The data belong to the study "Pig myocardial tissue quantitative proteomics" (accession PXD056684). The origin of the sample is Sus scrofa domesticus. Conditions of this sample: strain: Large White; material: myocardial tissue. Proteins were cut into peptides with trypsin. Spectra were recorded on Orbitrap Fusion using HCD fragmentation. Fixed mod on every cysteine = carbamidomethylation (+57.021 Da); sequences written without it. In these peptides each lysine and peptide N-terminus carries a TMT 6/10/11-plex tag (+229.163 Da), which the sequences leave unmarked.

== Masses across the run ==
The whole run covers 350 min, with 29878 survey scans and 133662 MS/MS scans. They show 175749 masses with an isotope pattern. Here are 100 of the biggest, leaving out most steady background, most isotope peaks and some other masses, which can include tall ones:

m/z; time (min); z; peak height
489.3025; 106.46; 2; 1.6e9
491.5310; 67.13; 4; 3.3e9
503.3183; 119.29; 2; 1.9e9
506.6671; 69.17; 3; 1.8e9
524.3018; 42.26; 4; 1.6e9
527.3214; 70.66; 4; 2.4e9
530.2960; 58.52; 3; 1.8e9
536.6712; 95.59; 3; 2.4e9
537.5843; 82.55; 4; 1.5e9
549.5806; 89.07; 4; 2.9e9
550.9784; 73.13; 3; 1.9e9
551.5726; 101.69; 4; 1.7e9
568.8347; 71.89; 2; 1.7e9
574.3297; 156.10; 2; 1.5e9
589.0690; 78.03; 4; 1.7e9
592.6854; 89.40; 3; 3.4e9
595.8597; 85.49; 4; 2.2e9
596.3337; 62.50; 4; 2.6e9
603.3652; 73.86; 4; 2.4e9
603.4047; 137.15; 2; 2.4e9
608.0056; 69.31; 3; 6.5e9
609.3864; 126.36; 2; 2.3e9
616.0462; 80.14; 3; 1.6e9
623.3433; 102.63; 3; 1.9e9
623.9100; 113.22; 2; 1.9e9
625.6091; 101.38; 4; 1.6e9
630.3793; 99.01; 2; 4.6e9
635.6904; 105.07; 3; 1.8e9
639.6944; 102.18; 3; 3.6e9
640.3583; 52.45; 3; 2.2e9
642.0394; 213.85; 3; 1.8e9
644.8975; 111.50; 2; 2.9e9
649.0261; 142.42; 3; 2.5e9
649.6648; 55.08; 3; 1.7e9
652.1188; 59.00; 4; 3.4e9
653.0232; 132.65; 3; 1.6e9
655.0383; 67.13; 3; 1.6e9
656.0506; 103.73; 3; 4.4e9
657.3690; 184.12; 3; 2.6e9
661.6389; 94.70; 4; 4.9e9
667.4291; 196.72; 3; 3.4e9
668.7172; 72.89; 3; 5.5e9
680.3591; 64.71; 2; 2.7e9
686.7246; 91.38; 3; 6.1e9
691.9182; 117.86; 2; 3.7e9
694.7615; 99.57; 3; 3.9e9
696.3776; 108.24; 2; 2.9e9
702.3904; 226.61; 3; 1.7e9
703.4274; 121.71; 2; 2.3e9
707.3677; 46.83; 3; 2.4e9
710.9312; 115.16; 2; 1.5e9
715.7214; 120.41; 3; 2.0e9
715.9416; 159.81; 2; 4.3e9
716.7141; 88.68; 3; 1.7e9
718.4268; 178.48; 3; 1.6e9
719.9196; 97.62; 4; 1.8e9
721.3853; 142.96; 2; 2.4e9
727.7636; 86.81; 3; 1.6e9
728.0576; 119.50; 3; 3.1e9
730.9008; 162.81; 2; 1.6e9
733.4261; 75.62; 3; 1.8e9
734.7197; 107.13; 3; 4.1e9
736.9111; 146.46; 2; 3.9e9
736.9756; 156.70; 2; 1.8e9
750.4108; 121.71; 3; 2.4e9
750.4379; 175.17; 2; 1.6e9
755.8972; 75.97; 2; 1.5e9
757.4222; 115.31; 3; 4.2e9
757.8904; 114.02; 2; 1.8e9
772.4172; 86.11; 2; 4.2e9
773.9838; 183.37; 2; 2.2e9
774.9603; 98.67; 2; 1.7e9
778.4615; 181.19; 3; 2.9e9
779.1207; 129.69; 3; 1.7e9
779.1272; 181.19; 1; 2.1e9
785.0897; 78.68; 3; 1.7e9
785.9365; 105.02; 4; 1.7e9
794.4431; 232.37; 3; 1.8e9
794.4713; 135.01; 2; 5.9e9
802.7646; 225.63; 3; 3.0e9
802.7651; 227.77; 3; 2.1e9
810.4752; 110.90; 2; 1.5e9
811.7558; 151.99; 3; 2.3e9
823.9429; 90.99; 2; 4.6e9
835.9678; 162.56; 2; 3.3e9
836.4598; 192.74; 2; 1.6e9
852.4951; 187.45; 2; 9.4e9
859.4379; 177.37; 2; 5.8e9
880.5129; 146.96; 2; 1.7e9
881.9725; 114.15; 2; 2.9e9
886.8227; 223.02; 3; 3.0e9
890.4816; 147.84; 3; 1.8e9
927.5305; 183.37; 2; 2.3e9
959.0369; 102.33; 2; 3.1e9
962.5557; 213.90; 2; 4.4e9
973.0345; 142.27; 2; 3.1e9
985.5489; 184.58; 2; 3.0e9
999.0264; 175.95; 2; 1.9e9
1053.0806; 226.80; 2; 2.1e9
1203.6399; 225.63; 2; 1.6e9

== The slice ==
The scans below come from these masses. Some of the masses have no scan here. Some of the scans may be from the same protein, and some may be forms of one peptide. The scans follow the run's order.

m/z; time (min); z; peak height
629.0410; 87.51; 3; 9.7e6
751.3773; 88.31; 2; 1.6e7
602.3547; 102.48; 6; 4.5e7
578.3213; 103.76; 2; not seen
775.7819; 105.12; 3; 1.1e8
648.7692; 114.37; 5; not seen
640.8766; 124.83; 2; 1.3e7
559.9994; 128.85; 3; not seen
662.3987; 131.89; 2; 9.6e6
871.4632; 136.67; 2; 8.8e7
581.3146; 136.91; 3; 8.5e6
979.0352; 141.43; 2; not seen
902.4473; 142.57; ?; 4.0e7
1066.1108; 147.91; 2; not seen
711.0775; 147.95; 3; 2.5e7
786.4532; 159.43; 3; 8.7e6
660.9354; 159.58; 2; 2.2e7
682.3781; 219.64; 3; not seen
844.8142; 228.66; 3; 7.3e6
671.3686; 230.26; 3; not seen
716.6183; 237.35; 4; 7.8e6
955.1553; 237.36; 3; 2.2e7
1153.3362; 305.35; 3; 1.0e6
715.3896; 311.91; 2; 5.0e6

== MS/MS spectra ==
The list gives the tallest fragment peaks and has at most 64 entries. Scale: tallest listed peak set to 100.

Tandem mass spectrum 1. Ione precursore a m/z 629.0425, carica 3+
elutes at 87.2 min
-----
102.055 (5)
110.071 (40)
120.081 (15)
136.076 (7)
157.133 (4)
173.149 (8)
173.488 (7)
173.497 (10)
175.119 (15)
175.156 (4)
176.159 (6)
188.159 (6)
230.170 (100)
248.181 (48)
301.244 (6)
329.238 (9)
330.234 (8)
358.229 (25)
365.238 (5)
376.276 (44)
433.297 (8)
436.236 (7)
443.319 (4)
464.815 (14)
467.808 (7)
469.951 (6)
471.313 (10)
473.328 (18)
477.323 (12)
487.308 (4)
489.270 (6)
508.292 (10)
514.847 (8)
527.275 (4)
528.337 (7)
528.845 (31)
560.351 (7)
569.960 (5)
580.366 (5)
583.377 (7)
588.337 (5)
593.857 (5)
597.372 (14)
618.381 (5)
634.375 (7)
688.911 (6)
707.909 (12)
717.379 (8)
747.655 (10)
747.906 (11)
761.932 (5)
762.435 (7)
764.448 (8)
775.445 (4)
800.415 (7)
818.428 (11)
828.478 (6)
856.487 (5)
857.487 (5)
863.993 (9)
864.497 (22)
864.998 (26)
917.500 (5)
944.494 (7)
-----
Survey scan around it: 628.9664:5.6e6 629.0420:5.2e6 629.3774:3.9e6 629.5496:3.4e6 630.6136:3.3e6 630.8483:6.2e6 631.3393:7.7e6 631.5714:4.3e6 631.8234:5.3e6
Explained peaks: tag ion = 230.170, y1 = 376.276, b1 = 358.229, Imm-F = 120.081, y8^2 = 707.909, b2 = 471.313, a1 = 330.234, y9^2 = 764.448, y4^2 = 467.808, y7^2 = 634.375, Imm-E = 102.055, b3 = 618.381, a2 = 443.319
Proposed peptide: QIFGFESNKK [99%]

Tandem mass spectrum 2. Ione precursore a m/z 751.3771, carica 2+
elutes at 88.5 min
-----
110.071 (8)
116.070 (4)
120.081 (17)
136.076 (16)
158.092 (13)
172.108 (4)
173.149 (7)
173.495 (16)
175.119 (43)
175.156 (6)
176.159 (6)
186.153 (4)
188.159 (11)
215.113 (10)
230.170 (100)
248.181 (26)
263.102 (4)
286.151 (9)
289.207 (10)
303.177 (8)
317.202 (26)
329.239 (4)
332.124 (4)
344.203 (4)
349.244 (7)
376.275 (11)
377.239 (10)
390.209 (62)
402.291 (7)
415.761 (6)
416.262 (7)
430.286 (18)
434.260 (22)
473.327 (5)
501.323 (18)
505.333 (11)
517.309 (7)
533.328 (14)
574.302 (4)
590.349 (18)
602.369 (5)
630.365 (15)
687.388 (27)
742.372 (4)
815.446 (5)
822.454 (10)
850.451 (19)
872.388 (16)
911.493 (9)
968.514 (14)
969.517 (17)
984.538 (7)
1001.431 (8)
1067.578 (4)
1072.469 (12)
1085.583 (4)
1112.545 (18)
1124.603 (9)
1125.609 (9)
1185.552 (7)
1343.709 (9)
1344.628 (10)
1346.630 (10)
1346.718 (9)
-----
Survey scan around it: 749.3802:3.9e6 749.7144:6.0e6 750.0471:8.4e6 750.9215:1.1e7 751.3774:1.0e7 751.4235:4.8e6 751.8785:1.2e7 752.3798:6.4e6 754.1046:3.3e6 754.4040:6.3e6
Explained peaks: tag ion = 230.170, y4 = 390.209, y1 = 175.119, b5 = 687.388, b1 = 317.202, b6 = 850.451, b8 = 1112.545, b3 = 501.323, b2 = 430.286, Imm-F = 120.081, Imm-Y = 136.076, y8 = 872.388, b4 = 630.365, y1-NH3 = 158.092, y10 = 1072.469, y2-NH3 = 215.113, a1 = 289.207, a6 = 822.454, y3-NH3 = 286.151, y9 = 1001.431, y3 = 303.177, y11 = 1185.552, a2 = 402.291, a3 = 473.327, a4 = 602.369, precursor-H2O^2 = 742.372, internal-FD = 263.102
Proposed peptide: SLAEGYFDSAGR [99%]
Looks chimeric with: FGVGPPAETIQR (2+), giving y3 = 416.262, b2 = 434.260, y4 = 517.309, b3 = 533.328, b4 = 590.349, y8 = 911.493, y9 = 968.514, b8 = 984.538, y10 = 1067.578, b9 = 1085.583, y11 = 1124.603

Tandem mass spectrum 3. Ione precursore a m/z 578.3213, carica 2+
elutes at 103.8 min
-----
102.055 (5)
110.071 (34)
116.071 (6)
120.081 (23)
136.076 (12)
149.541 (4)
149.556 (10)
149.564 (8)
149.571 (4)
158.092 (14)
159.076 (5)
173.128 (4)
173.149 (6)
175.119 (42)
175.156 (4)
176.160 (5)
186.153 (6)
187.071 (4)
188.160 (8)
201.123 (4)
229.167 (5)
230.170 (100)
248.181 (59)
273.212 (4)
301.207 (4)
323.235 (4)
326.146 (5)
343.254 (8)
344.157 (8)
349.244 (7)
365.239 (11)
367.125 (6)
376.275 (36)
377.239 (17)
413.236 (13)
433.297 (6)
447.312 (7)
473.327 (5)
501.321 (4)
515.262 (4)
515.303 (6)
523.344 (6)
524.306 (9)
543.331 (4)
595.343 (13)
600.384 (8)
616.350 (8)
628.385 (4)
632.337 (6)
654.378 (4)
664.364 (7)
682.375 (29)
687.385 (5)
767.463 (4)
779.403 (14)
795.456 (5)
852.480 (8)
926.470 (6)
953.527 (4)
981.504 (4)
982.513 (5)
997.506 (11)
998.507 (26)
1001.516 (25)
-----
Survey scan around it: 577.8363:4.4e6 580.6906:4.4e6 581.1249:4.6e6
Explained peaks: tag ion = 230.170, y1 = 175.119, b4 = 682.375, Imm-F = 120.081, b1 = 377.239, y7 = 779.403, y1-NH3 = 158.092, b3 = 595.343, b2 = 524.306, y3-NH3 = 344.157, b6 = 852.480, b4-H2O = 664.364, a1 = 349.244, y6 = 632.337, Imm-E = 102.055, b5 = 795.456, a4 = 654.378, a5 = 767.463
Proposed peptide: FFASIGER [99%]

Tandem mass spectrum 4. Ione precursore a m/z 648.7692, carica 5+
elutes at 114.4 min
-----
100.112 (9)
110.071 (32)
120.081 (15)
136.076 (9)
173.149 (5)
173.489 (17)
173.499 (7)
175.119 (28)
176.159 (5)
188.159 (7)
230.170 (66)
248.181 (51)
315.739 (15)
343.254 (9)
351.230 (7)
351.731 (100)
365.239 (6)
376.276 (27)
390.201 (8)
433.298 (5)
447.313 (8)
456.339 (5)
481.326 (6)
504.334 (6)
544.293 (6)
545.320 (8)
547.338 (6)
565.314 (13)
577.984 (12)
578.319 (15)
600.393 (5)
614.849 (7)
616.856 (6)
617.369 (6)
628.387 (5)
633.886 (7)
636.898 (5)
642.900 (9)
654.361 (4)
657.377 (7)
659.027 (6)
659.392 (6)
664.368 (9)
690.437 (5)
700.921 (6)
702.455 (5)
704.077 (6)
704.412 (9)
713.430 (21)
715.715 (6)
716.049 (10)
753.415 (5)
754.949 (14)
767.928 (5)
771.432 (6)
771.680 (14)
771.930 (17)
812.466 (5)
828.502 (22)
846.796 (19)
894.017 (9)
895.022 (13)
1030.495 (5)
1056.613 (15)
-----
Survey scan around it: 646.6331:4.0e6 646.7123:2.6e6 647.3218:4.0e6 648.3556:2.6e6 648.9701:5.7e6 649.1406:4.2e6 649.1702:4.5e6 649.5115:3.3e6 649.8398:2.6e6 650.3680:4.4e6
Explained peaks: b2^2 = 351.731, tag ion = 230.170, y1 = 175.119, y7 = 713.430, y21^3 = 846.796, b9^3+i = 578.319, y14^2 = 754.949, b9^3 = 577.984, b13^3+i = 716.049, y17^3+i = 704.412, y12^2 = 633.886, y17^3 = 704.077, b13^3 = 715.715, y15^2 = 812.466, b14^3 = 753.415, b2 = 702.455
Proposed peptide: KDPSEDKEDIEGNLLRPTGVALR [90%]

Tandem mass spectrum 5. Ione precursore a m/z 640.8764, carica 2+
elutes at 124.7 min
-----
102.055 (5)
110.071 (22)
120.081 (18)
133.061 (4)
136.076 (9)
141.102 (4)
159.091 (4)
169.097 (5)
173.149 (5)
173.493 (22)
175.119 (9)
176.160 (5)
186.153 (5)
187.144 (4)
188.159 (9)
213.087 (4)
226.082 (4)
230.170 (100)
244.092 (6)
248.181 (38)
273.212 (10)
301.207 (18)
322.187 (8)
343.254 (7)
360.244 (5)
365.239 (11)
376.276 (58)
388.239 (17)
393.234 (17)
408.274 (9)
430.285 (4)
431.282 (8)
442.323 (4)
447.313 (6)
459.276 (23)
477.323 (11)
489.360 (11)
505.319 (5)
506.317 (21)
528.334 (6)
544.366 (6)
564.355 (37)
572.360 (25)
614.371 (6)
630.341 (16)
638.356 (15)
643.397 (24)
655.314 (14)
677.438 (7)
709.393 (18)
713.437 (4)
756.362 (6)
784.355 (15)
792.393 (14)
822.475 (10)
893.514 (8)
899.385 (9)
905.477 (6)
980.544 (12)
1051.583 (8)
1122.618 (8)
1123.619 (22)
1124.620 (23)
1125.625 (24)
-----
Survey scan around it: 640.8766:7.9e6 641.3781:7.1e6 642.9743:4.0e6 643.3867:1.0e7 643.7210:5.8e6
Explained peaks: tag ion = 230.170, y1 = 376.276, b3 = 459.276, b1 = 301.207, b2 = 388.239, b5 = 792.393, y6 = 980.544, y2 = 489.360, y4 = 822.475, a1 = 273.212, a3 = 431.282, y5 = 893.514, b6 = 905.477, a2 = 360.244, Imm-W = 159.091
Proposed peptide: ASAWM[Oxidation]LK [98%]

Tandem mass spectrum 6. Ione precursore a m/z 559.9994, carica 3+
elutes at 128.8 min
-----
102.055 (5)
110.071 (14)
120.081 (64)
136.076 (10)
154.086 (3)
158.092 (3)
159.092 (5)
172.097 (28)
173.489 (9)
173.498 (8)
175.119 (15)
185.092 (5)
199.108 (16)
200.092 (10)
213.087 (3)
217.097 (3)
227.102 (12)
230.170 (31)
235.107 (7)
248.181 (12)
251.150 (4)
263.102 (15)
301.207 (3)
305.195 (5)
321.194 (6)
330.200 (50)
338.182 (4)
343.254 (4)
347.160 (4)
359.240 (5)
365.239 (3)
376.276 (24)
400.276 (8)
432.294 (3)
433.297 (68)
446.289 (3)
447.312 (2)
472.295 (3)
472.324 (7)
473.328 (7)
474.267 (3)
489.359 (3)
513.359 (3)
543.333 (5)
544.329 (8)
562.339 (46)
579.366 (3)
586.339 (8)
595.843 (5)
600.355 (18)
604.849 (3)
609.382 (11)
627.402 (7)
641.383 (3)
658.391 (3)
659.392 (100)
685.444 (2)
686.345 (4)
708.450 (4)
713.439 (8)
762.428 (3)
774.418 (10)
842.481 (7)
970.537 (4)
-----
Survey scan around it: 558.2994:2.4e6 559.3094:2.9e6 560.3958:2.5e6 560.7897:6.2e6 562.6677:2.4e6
Explained peaks: tag ion = 230.170, b4 = 600.355, y1 = 175.119, Imm-H = 110.071, y5 = 609.382, b5 = 713.439, y4 = 472.324, b6 = 842.481, Imm-E = 102.055, y3 = 359.240, y5^2 = 305.195, b3 = 543.333, b1 = 343.254, b7 = 970.537, y6 = 708.450, b2 = 472.295, y1-NH3 = 158.092, a5 = 685.444
Proposed peptide: LEAGLEQVHLALR [99%]

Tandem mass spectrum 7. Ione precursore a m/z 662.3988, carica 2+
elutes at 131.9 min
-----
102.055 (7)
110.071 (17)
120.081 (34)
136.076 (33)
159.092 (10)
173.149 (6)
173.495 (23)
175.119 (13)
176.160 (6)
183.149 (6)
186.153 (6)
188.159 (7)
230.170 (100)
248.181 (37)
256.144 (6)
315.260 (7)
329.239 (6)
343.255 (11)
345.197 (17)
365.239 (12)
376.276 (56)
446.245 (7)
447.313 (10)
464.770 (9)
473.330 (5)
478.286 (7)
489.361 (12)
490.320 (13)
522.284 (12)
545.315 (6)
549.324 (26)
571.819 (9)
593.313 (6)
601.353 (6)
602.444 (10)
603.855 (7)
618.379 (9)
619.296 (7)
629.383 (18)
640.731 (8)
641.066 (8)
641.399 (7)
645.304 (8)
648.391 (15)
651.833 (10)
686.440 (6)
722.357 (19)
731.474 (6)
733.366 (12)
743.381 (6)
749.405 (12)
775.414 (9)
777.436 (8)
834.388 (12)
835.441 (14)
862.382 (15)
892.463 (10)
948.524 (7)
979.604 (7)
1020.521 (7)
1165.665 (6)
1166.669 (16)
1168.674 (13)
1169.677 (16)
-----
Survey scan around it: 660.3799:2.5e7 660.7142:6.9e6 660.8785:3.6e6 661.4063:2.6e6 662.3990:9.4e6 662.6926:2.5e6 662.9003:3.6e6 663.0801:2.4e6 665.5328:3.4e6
Explained peaks: tag ion = 230.170, y1 = 376.276, Imm-F = 120.081, b4 = 722.357, b1 = 345.197, b5 = 835.441, y2 = 489.361, y3 = 602.444, b6 = 948.524, b2 = 446.245, y6 = 979.604, Imm-E = 102.055, b3 = 593.313
Proposed peptide: DTFELLK [99%]

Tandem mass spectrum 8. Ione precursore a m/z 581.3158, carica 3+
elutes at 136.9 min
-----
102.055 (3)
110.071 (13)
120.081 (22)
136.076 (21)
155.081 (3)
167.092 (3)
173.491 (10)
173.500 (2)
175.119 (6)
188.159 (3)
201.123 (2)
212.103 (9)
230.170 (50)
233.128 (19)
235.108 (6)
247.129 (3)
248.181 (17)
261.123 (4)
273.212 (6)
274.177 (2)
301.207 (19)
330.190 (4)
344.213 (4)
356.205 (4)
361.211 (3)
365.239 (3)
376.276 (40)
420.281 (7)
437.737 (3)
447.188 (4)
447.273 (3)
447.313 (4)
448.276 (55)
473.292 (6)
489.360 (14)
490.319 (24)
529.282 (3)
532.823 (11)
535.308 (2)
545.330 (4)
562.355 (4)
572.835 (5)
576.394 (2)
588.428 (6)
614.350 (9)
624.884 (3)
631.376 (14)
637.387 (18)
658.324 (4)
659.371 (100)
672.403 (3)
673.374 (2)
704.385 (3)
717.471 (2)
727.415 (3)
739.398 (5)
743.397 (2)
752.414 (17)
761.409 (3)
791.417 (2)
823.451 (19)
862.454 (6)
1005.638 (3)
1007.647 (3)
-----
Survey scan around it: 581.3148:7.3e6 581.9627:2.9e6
Explained peaks: b4 = 659.371, b2 = 448.276, tag ion = 230.170, y1 = 376.276, y2 = 490.319, Imm-F = 120.081, Imm-Y = 136.076, b1 = 301.207, internal-PY-CO = 233.128, y5 = 823.451, y3 = 637.387, y4 = 752.414, a4 = 631.376, internal-PN = 212.103, a2 = 420.281, internal-YA = 235.108, a1 = 273.212, y2-NH3 = 473.292, b5-NH3 = 739.398, internal-PY = 261.123, internal-PYAD = 447.188, b3 = 545.330
Proposed peptide: AFPNPYADFNK [99%]

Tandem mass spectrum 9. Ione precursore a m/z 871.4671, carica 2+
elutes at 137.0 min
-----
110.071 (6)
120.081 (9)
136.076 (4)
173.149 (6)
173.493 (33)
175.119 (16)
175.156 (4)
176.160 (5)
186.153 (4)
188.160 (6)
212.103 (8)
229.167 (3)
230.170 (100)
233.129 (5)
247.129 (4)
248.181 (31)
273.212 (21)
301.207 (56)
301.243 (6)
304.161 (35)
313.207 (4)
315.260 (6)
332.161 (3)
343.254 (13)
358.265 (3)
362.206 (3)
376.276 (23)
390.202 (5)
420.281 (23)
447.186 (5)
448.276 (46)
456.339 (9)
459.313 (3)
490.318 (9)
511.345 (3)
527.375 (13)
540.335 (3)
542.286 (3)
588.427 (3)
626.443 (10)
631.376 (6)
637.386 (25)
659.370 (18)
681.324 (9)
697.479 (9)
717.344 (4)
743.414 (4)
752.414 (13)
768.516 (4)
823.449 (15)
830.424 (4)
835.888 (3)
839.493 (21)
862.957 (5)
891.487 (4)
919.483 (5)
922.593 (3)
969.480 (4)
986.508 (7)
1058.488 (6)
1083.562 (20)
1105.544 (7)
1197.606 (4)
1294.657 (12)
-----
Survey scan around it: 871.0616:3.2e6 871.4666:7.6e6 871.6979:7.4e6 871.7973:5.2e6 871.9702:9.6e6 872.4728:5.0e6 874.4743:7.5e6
The same neutral mass as scan 8, in a different charge state and at about the same time. The peaks in common include that scan's b1, b2, b4, y1, y2, y3, y4 and y5.
Explained peaks: tag ion = 230.170, b1 = 301.207, b2 = 448.276, y3 = 637.386, a2 = 420.281, y1 = 376.276, a1 = 273.212, y7 = 1083.562, b4 = 659.370, y5 = 823.449, y4 = 752.414, y9 = 1294.657, y2 = 490.318, Imm-F = 120.081, internal-PN = 212.103, b8 = 1105.544, y6 = 986.508, a4 = 631.376, internal-PYAD = 447.186, precursor-NH3^2 = 862.957, b6 = 919.483, Imm-Y = 136.076, a6 = 891.487, y8 = 1197.606, y6-NH3 = 969.480, y7^2 = 542.286, internal-PYA = 332.161, y1-H2O = 358.265
Proposed peptide: AFPNPYADFNK [99%]
Looks chimeric with: LLAVAATAPPDAPNREEVFDER (3+), giving y1 = 175.119, y2 = 304.161, b2 = 456.339, b3 = 527.375, b4 = 626.443, b5 = 697.479, b6 = 768.516

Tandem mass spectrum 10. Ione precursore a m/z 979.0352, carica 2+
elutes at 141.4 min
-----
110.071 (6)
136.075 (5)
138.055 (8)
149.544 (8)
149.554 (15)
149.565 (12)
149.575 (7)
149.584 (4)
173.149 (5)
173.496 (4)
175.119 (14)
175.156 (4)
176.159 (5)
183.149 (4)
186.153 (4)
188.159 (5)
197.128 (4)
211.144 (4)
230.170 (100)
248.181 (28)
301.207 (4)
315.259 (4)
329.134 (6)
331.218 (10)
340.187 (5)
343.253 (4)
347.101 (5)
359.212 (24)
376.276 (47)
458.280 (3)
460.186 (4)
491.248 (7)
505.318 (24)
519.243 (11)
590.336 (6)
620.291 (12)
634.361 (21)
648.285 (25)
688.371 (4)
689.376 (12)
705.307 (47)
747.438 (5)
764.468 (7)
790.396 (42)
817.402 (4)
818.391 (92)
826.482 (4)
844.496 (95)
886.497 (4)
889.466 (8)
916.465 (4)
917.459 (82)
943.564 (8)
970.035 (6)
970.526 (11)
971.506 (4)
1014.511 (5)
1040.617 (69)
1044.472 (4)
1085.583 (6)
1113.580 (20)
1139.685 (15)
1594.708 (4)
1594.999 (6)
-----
Explained peaks: tag ion = 230.170, y5 = 844.496, b5 = 818.391, b6 = 917.459, y7 = 1040.617, y1 = 376.276, b4 = 705.307, a5 = 790.396, b3 = 648.285, b1 = 359.212, y2 = 505.318, y3 = 634.361, b8 = 1113.580, y8 = 1139.685, a3 = 620.291, b2 = 519.243, precursor-NH3^2 = 970.526, a1 = 331.218, y6 = 943.564, a6 = 889.466, a2 = 491.248, a8 = 1085.583, precursor-H2O^2 = 970.035, internal-PLE = 340.187, internal-CEG = 347.101, y4 = 747.438, b7 = 1014.511, internal-PL = 211.144, y5-H2O = 826.482, internal-VP = 197.128, internal-PL-CO = 183.149, internal-CEGI = 460.186
Proposed peptide: ECEGIVPVPLEEK [99%]

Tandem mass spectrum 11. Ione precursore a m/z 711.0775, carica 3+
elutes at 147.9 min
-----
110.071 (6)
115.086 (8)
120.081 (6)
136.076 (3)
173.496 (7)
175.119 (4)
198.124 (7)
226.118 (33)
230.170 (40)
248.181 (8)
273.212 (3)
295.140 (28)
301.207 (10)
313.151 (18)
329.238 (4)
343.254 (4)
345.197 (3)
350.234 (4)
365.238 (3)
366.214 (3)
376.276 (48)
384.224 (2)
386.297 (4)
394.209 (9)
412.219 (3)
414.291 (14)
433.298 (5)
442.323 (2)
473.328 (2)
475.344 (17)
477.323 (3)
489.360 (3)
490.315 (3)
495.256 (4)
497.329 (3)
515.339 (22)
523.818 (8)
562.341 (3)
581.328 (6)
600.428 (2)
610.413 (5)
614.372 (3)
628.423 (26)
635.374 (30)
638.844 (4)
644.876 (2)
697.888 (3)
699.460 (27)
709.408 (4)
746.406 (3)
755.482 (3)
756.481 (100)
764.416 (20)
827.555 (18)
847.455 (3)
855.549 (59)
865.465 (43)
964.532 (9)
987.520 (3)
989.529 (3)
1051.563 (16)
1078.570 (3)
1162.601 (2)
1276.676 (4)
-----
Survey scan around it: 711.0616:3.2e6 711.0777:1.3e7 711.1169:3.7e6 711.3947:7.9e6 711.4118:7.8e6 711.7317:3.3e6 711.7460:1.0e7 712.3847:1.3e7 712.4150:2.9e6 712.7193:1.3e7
Explained peaks: b6 = 756.481, b7 = 855.549, y1 = 376.276, y5 = 865.465, tag ion = 230.170, internal-PQ = 226.118, y3 = 635.374, internal-PQS-H2O = 295.140, b5 = 699.460, b4 = 628.423, b3 = 515.339, y4 = 764.416, a7 = 827.555, internal-PQS = 313.151, y2 = 475.344, y7 = 1051.563, b2 = 414.291, b1 = 301.207, y6 = 964.532, internal-PQ-CO = 198.124, b4-H2O = 610.413, y9^2 = 638.844, y9 = 1276.676, a2 = 386.297, y4-H2O = 746.406, b3-H2O = 497.329, internal-VPQS = 412.219, a1 = 273.212, y5-H2O = 847.455, a4 = 600.428, y8-NH3 = 1162.601
Proposed peptide: AITIAGVPQSVTECVK [99%]

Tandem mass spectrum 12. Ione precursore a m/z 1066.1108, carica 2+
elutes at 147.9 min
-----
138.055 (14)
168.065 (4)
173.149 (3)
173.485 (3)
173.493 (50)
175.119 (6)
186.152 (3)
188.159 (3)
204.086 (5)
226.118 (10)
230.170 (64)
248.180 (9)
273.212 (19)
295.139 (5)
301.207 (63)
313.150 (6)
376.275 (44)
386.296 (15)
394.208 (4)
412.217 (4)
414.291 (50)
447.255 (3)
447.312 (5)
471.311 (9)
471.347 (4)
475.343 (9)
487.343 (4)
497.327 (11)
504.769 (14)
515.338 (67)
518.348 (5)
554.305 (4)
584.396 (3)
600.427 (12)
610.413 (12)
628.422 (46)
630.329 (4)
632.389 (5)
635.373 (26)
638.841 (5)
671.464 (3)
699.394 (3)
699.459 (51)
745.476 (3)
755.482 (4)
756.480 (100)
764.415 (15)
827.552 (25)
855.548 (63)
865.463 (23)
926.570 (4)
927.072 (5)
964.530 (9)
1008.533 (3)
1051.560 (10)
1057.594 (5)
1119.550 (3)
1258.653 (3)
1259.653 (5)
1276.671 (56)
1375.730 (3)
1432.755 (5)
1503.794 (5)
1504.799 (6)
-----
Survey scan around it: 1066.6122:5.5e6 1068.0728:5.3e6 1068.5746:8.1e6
Same neutral mass as scan 11, in a different charge state and at about the same time. Shared peaks include scan 11's y2, y3, y4, y5, y6, y7, y9 and y9^2.
Explained peaks: b6 = 756.480, b3 = 515.338, tag ion = 230.170, b7 = 855.548, b1 = 301.207, y9 = 1276.671, b5 = 699.459, b2 = 414.291, b4 = 628.422, y1 = 376.275, y3 = 635.373, a7 = 827.552, y5 = 865.463, a1 = 273.212, y4 = 764.415, a2 = 386.296, a4 = 600.427, b4-H2O = 610.413, b3-H2O = 497.327, internal-PQ = 226.118, y7 = 1051.560, y2 = 475.343, y6 = 964.530, y12+i = 1504.799, internal-PQS = 313.150, y12 = 1503.794, y11 = 1432.755, precursor-NH3^2 = 1057.594, internal-PQS-H2O = 295.139, y9-NH3 = 1259.653, y9^2 = 638.841, a3 = 487.343, internal-VPQS = 412.217, y9-NH3^2 = 630.329, a5 = 671.464, y10 = 1375.730, y9-H2O = 1258.653
Proposed peptide: AITIAGVPQSVTECVK [99%]

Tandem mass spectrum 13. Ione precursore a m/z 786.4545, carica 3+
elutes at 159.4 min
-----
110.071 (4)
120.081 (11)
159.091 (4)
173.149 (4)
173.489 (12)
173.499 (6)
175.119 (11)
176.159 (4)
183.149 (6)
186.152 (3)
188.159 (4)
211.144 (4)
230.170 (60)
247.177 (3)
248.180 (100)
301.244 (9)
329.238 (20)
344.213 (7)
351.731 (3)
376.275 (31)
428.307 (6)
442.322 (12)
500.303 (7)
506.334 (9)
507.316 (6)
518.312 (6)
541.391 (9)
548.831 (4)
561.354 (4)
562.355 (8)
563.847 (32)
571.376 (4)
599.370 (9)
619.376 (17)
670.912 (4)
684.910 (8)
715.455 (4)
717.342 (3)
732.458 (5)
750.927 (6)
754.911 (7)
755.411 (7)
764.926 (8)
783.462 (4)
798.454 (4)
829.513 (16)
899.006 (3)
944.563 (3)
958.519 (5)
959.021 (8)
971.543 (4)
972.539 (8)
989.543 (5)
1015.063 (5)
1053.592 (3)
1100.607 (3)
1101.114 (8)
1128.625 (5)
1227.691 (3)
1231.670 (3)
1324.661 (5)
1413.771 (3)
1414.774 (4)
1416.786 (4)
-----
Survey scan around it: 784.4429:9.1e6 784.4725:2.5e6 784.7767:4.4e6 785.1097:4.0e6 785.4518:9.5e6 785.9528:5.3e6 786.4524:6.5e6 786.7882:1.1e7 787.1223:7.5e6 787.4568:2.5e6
Explained peaks: tag ion = 230.170, b6^2 = 563.847, y1 = 376.275, b1 = 329.238, y3 = 619.376, y5 = 829.513, b2 = 442.322, a1 = 301.244, b5^2 = 506.334, b8^2 = 684.910, y12^2+i = 959.021, b9^2 = 764.926, y2 = 562.355, y4 = 732.458, y6 = 989.543, y12^2 = 958.519, y13^2 = 1015.063, Imm-W = 159.091, internal-PKDDI = 798.454, y8 = 1231.670
Proposed peptide: VLPKDDIECPLGWK [99%]

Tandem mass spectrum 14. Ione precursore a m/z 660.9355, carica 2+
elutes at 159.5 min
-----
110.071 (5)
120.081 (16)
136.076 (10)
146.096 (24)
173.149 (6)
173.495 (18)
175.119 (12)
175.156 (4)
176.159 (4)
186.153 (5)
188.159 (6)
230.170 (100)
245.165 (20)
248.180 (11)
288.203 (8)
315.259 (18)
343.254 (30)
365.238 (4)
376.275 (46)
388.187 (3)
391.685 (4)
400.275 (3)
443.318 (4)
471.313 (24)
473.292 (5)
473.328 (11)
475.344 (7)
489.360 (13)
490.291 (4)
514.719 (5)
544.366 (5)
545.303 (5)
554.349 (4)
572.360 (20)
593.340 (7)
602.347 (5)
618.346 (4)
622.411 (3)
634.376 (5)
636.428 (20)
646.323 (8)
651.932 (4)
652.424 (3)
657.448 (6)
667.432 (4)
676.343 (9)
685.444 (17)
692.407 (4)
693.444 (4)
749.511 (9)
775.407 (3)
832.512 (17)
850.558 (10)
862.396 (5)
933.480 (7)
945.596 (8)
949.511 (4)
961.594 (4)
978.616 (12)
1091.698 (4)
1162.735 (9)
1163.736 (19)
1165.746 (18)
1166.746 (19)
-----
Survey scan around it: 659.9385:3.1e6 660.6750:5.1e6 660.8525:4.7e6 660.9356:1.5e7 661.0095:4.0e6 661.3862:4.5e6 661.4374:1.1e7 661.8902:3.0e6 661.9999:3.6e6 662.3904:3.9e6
Explained peaks: tag ion = 230.170, y1 = 376.275, b1 = 343.254, b2 = 471.313, b3 = 572.360, y3 = 636.428, a1 = 315.259, b4 = 685.444, b5 = 832.512, Imm-F = 120.081, y2 = 489.360, y6 = 978.616, y5 = 850.558, y4 = 749.511, b6 = 945.596, a4 = 657.448, a3 = 544.366, b3-H2O = 554.349, a2 = 443.318, y6-NH3 = 961.594, precursor-H2O^2 = 651.932, b4-H2O = 667.432, precursor-NH3^2 = 652.424
Proposed peptide: LQTIFLK [99%]
Looks chimeric with: ETADTDTAEQVIASFR (3+), giving y1 = 175.119, y5 = 593.340, b4 = 646.323, y6 = 692.407, b6 = 862.396, y8 = 949.511

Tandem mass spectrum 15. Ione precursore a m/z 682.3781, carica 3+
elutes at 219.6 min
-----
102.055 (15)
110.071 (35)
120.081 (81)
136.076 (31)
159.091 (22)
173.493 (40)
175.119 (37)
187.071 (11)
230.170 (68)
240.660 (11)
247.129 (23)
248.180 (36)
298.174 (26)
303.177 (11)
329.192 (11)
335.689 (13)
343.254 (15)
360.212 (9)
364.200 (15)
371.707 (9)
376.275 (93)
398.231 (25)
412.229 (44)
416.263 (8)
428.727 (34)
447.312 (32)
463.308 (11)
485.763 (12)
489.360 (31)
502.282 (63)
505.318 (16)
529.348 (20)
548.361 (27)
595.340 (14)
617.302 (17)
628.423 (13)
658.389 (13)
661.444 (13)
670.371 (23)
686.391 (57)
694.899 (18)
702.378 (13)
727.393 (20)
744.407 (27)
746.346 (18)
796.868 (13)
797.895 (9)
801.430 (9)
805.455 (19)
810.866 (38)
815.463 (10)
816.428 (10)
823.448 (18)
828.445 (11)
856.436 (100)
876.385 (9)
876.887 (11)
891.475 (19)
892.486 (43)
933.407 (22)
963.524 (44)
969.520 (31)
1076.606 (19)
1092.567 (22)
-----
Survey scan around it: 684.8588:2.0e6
Explained peaks: b7 = 856.436, Imm-F = 120.081, tag ion = 230.170, b3 = 502.282, y8 = 963.524, y7 = 892.486, y1 = 175.119, b8 = 969.520, b5 = 670.371, b6 = 727.393, y4 = 529.348, y6 = 805.455, y9 = 1076.606, Imm-E = 102.055, y5 = 658.389, a7 = 828.445, y2 = 303.177, y3 = 416.263
Proposed peptide: GSQPAGELLASFELIQR [99%]
Looks chimeric with: LHDFNVGGYIEAVLDR (3+), giving b3 = 595.340, y6 = 702.378, y7 = 815.463, y10 = 1092.567

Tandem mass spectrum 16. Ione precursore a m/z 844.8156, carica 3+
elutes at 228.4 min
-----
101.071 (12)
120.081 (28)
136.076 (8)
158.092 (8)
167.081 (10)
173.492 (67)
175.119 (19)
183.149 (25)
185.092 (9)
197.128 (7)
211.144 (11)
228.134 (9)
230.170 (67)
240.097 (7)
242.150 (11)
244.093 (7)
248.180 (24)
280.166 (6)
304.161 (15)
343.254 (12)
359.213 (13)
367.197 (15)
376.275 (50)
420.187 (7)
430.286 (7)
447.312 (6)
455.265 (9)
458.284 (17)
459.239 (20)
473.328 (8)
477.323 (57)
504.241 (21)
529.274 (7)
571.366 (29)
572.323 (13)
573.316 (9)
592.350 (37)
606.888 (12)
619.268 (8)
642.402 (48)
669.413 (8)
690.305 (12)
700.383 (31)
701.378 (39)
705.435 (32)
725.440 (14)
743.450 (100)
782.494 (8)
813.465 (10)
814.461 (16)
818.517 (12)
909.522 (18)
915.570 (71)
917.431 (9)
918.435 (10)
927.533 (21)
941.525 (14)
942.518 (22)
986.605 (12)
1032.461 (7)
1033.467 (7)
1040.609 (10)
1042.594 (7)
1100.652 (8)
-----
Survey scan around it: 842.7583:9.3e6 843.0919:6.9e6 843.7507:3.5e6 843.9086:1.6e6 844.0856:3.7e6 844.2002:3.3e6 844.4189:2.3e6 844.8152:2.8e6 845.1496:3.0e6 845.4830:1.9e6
Explained peaks: b5 = 743.450, y6 = 915.570, tag ion = 230.170, y2 = 477.323, y1 = 376.275, b4 = 642.402, y3 = 592.350, y4 = 705.435, b3 = 571.366, Imm-F = 120.081, internal-PL-CO = 183.149, b7 = 927.533, b7-H2O = 909.522, b2 = 458.284, b5-H2O = 725.440, b1 = 359.213, y7 = 986.605, y5 = 818.517, internal-PL = 211.144, internal-PS-H2O = 167.081, b8 = 1040.609, internal-PS = 185.092, y8 = 1100.652, internal-ASFN = 420.187, a2 = 430.286
Proposed peptide: EVLATPSLSASFNAPLLDTK [99%]
Looks chimeric with: NDLQLQVQAEQDNLADAEER (3+), giving y1 = 175.119, y2 = 304.161, b2 = 459.239, y4 = 504.241, b3 = 572.323, y5 = 619.268, y6 = 690.305, b4 = 700.383, b5 = 813.465, y8 = 917.431, b6 = 941.525, y9 = 1032.461

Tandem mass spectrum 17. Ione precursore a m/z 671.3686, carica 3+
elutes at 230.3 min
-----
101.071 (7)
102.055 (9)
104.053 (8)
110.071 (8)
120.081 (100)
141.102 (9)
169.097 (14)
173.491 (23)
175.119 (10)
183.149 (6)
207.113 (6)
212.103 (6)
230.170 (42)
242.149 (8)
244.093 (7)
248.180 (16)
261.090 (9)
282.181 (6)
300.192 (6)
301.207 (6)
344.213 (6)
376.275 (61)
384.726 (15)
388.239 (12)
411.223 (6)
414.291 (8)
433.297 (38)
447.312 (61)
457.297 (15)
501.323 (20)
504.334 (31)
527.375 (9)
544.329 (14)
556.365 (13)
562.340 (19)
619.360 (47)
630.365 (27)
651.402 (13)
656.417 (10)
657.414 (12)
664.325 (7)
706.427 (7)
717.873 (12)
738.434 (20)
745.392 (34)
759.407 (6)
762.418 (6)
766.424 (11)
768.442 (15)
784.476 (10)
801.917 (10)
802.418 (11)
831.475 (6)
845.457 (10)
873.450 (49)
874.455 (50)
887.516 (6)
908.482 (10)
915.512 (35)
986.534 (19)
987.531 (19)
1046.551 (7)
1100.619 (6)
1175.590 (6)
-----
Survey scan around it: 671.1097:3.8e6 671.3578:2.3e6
Explained peaks: Imm-F = 120.081, y1 = 376.275, tag ion = 230.170, y2 = 433.297, b6 = 915.512, y3 = 504.334, y5 = 738.434, b2 = 457.297, b5 = 768.442, b3 = 556.365, y4 = 651.402, Imm-E = 102.055, Imm-M = 104.053, b7 = 1046.551, b8 = 1175.590, a6 = 887.516, b1 = 344.213
Proposed peptide: NLVDPFMEVSFAGK [99%]

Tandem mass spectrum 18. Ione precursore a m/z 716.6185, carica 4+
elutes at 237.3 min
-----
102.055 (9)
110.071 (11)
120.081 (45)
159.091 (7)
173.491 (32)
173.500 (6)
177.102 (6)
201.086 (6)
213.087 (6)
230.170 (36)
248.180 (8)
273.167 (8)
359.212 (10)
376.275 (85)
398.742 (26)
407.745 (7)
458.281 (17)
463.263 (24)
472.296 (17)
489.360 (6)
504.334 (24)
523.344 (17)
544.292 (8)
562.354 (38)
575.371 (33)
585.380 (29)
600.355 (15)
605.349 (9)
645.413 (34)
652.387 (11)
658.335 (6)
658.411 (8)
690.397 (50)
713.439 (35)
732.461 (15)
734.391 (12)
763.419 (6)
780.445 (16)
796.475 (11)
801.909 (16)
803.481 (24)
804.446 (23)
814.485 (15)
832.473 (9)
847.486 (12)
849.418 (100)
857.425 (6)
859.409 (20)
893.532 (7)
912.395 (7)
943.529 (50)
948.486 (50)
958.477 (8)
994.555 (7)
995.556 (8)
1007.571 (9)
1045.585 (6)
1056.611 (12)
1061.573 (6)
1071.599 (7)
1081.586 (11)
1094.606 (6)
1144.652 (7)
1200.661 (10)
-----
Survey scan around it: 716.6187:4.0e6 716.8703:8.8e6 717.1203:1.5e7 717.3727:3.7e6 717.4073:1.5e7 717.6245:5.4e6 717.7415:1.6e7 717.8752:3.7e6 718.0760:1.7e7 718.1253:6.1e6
Explained peaks: b5 = 849.418, y1 = 376.275, b6 = 948.486, Imm-F = 120.081, y2 = 562.354, tag ion = 230.170, b2 = 458.281, y12^2 = 801.909, y4 = 732.461, b4 = 734.391, y5 = 847.486, y7 = 1081.586, Imm-H = 110.071, Imm-E = 102.055, b3 = 605.349, y2-NH3^2 = 273.167, y3-NH3 = 658.411, y6+i = 995.556, Imm-W = 159.091, y6 = 994.555, b7 = 1061.573, y13-H2O^2 = 857.425
Proposed peptide: IDFEDVIAEPEGTHSFDGIWK [99%]
Looks chimeric with: ELLQTELSGFLDAQK (3+), giving b2 = 472.296, y2 = 504.334, y3 = 575.371, b3 = 585.380, y4 = 690.397, b4 = 713.439, y5 = 803.481, b5 = 814.485, b6 = 943.529, y7 = 1007.571, b7 = 1056.611, y8 = 1094.606, b9 = 1200.661

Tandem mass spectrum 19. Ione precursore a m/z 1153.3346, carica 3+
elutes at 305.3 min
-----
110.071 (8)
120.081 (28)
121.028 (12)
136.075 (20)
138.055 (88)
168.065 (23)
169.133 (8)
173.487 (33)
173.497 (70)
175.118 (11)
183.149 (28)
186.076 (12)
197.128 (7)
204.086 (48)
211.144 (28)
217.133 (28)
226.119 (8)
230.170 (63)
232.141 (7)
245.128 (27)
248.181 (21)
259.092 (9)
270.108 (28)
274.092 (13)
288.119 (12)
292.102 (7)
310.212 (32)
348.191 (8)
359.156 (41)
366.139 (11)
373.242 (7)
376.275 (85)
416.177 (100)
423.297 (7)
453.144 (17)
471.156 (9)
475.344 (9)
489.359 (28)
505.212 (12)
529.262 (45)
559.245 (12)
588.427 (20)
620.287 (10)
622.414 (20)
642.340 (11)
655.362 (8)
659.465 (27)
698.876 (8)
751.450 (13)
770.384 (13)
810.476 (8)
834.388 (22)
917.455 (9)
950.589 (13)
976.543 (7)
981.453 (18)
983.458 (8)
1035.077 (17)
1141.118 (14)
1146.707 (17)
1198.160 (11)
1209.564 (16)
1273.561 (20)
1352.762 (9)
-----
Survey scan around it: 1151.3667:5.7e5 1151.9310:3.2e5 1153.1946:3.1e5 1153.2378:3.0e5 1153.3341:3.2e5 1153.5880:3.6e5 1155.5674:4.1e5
Explained peaks: none made
Proposed peptide: unidentified

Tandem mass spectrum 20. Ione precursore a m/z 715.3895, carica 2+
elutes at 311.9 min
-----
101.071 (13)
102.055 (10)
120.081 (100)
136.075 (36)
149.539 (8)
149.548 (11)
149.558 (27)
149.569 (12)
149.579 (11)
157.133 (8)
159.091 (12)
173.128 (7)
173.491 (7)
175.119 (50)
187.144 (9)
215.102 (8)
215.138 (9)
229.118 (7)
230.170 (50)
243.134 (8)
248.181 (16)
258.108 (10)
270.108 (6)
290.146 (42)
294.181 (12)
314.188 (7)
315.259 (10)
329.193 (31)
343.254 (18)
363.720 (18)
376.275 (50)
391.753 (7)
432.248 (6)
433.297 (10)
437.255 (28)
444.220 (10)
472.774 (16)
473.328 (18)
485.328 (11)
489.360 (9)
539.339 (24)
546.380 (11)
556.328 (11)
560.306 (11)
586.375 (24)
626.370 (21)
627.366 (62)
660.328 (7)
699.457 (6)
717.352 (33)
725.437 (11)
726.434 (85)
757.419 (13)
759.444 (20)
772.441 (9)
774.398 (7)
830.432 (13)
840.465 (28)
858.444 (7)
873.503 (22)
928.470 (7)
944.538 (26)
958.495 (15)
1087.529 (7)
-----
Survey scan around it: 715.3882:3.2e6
Explained peaks: y1 = 175.119, tag ion = 230.170, y2 = 290.146, y7 = 717.352, b1 = 343.254, y10 = 958.495, y8 = 830.432, a1 = 315.259, Imm-E = 102.055, y11 = 1087.529, y6 = 660.328
Proposed peptide: LEGALGGVVDDR [90%]

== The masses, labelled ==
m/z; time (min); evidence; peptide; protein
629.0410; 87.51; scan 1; QIFGFESNKK; Dysferlin (A0A8D0WS70)
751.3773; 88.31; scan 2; SLAEGYFDSAGR; LANCL1
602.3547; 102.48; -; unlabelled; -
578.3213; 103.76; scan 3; FFASIGER; Dysferlin (A0A8D0WS70)
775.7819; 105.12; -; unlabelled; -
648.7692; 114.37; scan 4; KDPSEDKEDIEGNLLRPTGVALR; Dysferlin (A0A8D0WS70)
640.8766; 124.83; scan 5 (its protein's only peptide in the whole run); ASAWM[Oxidation]LK; TSPAN6 (rests on one peptide)
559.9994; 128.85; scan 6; LEAGLEQVHLALR; Dysferlin (A0A8D0WS70)
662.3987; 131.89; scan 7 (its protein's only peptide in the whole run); DTFELLK; PODXL (rests on one peptide)
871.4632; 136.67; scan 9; AFPNPYADFNK; LANCL1
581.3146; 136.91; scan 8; AFPNPYADFNK; LANCL1
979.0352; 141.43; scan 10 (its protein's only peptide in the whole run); ECEGIVPVPLEEK; Small ribosomal subunit protein bS6m (A0A4X1TSM9) (rests on one peptide)
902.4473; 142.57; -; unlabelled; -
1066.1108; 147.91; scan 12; AITIAGVPQSVTECVK; PCBP1
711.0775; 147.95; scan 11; AITIAGVPQSVTECVK; PCBP1
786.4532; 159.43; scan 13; VLPKDDIECPLGWK; Dysferlin (A0A8D0WS70)
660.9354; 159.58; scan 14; LQTIFLK; Dysferlin (A0A8D0WS70)
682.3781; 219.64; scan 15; GSQPAGELLASFELIQR; Dysferlin (A0A8D0WS70)
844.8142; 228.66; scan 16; EVLATPSLSASFNAPLLDTK; Dysferlin (A0A8D0WS70)
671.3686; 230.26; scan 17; NLVDPFMEVSFAGK; Dysferlin (A0A8D0WS70)
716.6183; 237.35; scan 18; IDFEDVIAEPEGTHSFDGIWK; CAV1
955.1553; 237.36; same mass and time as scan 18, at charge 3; IDFEDVIAEPEGTHSFDGIWK; CAV1
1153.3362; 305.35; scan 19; unlabelled; -
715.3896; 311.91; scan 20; LEGALGGVVDDR; Dysferlin (A0A8D0WS70)

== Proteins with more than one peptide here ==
- Scans 1, 3, 4, 6, 13, 14, 15, 16, 17 and 20: 10 peptides of Dysferlin (A0A8D0WS70). These scans cover residues 91-110, 389-411, 438-461, 719-731, 865-871, 1014-1027, 1146-1157, 1297-1313 and 1536-1543 of its 2123 residues.
- Scans 2, 8 and 9: 2 peptides of Glutathione S-transferase LANCL1 (LANCL1, A0A8D0MU85). These scans cover residues 6-28 of its 416 residues.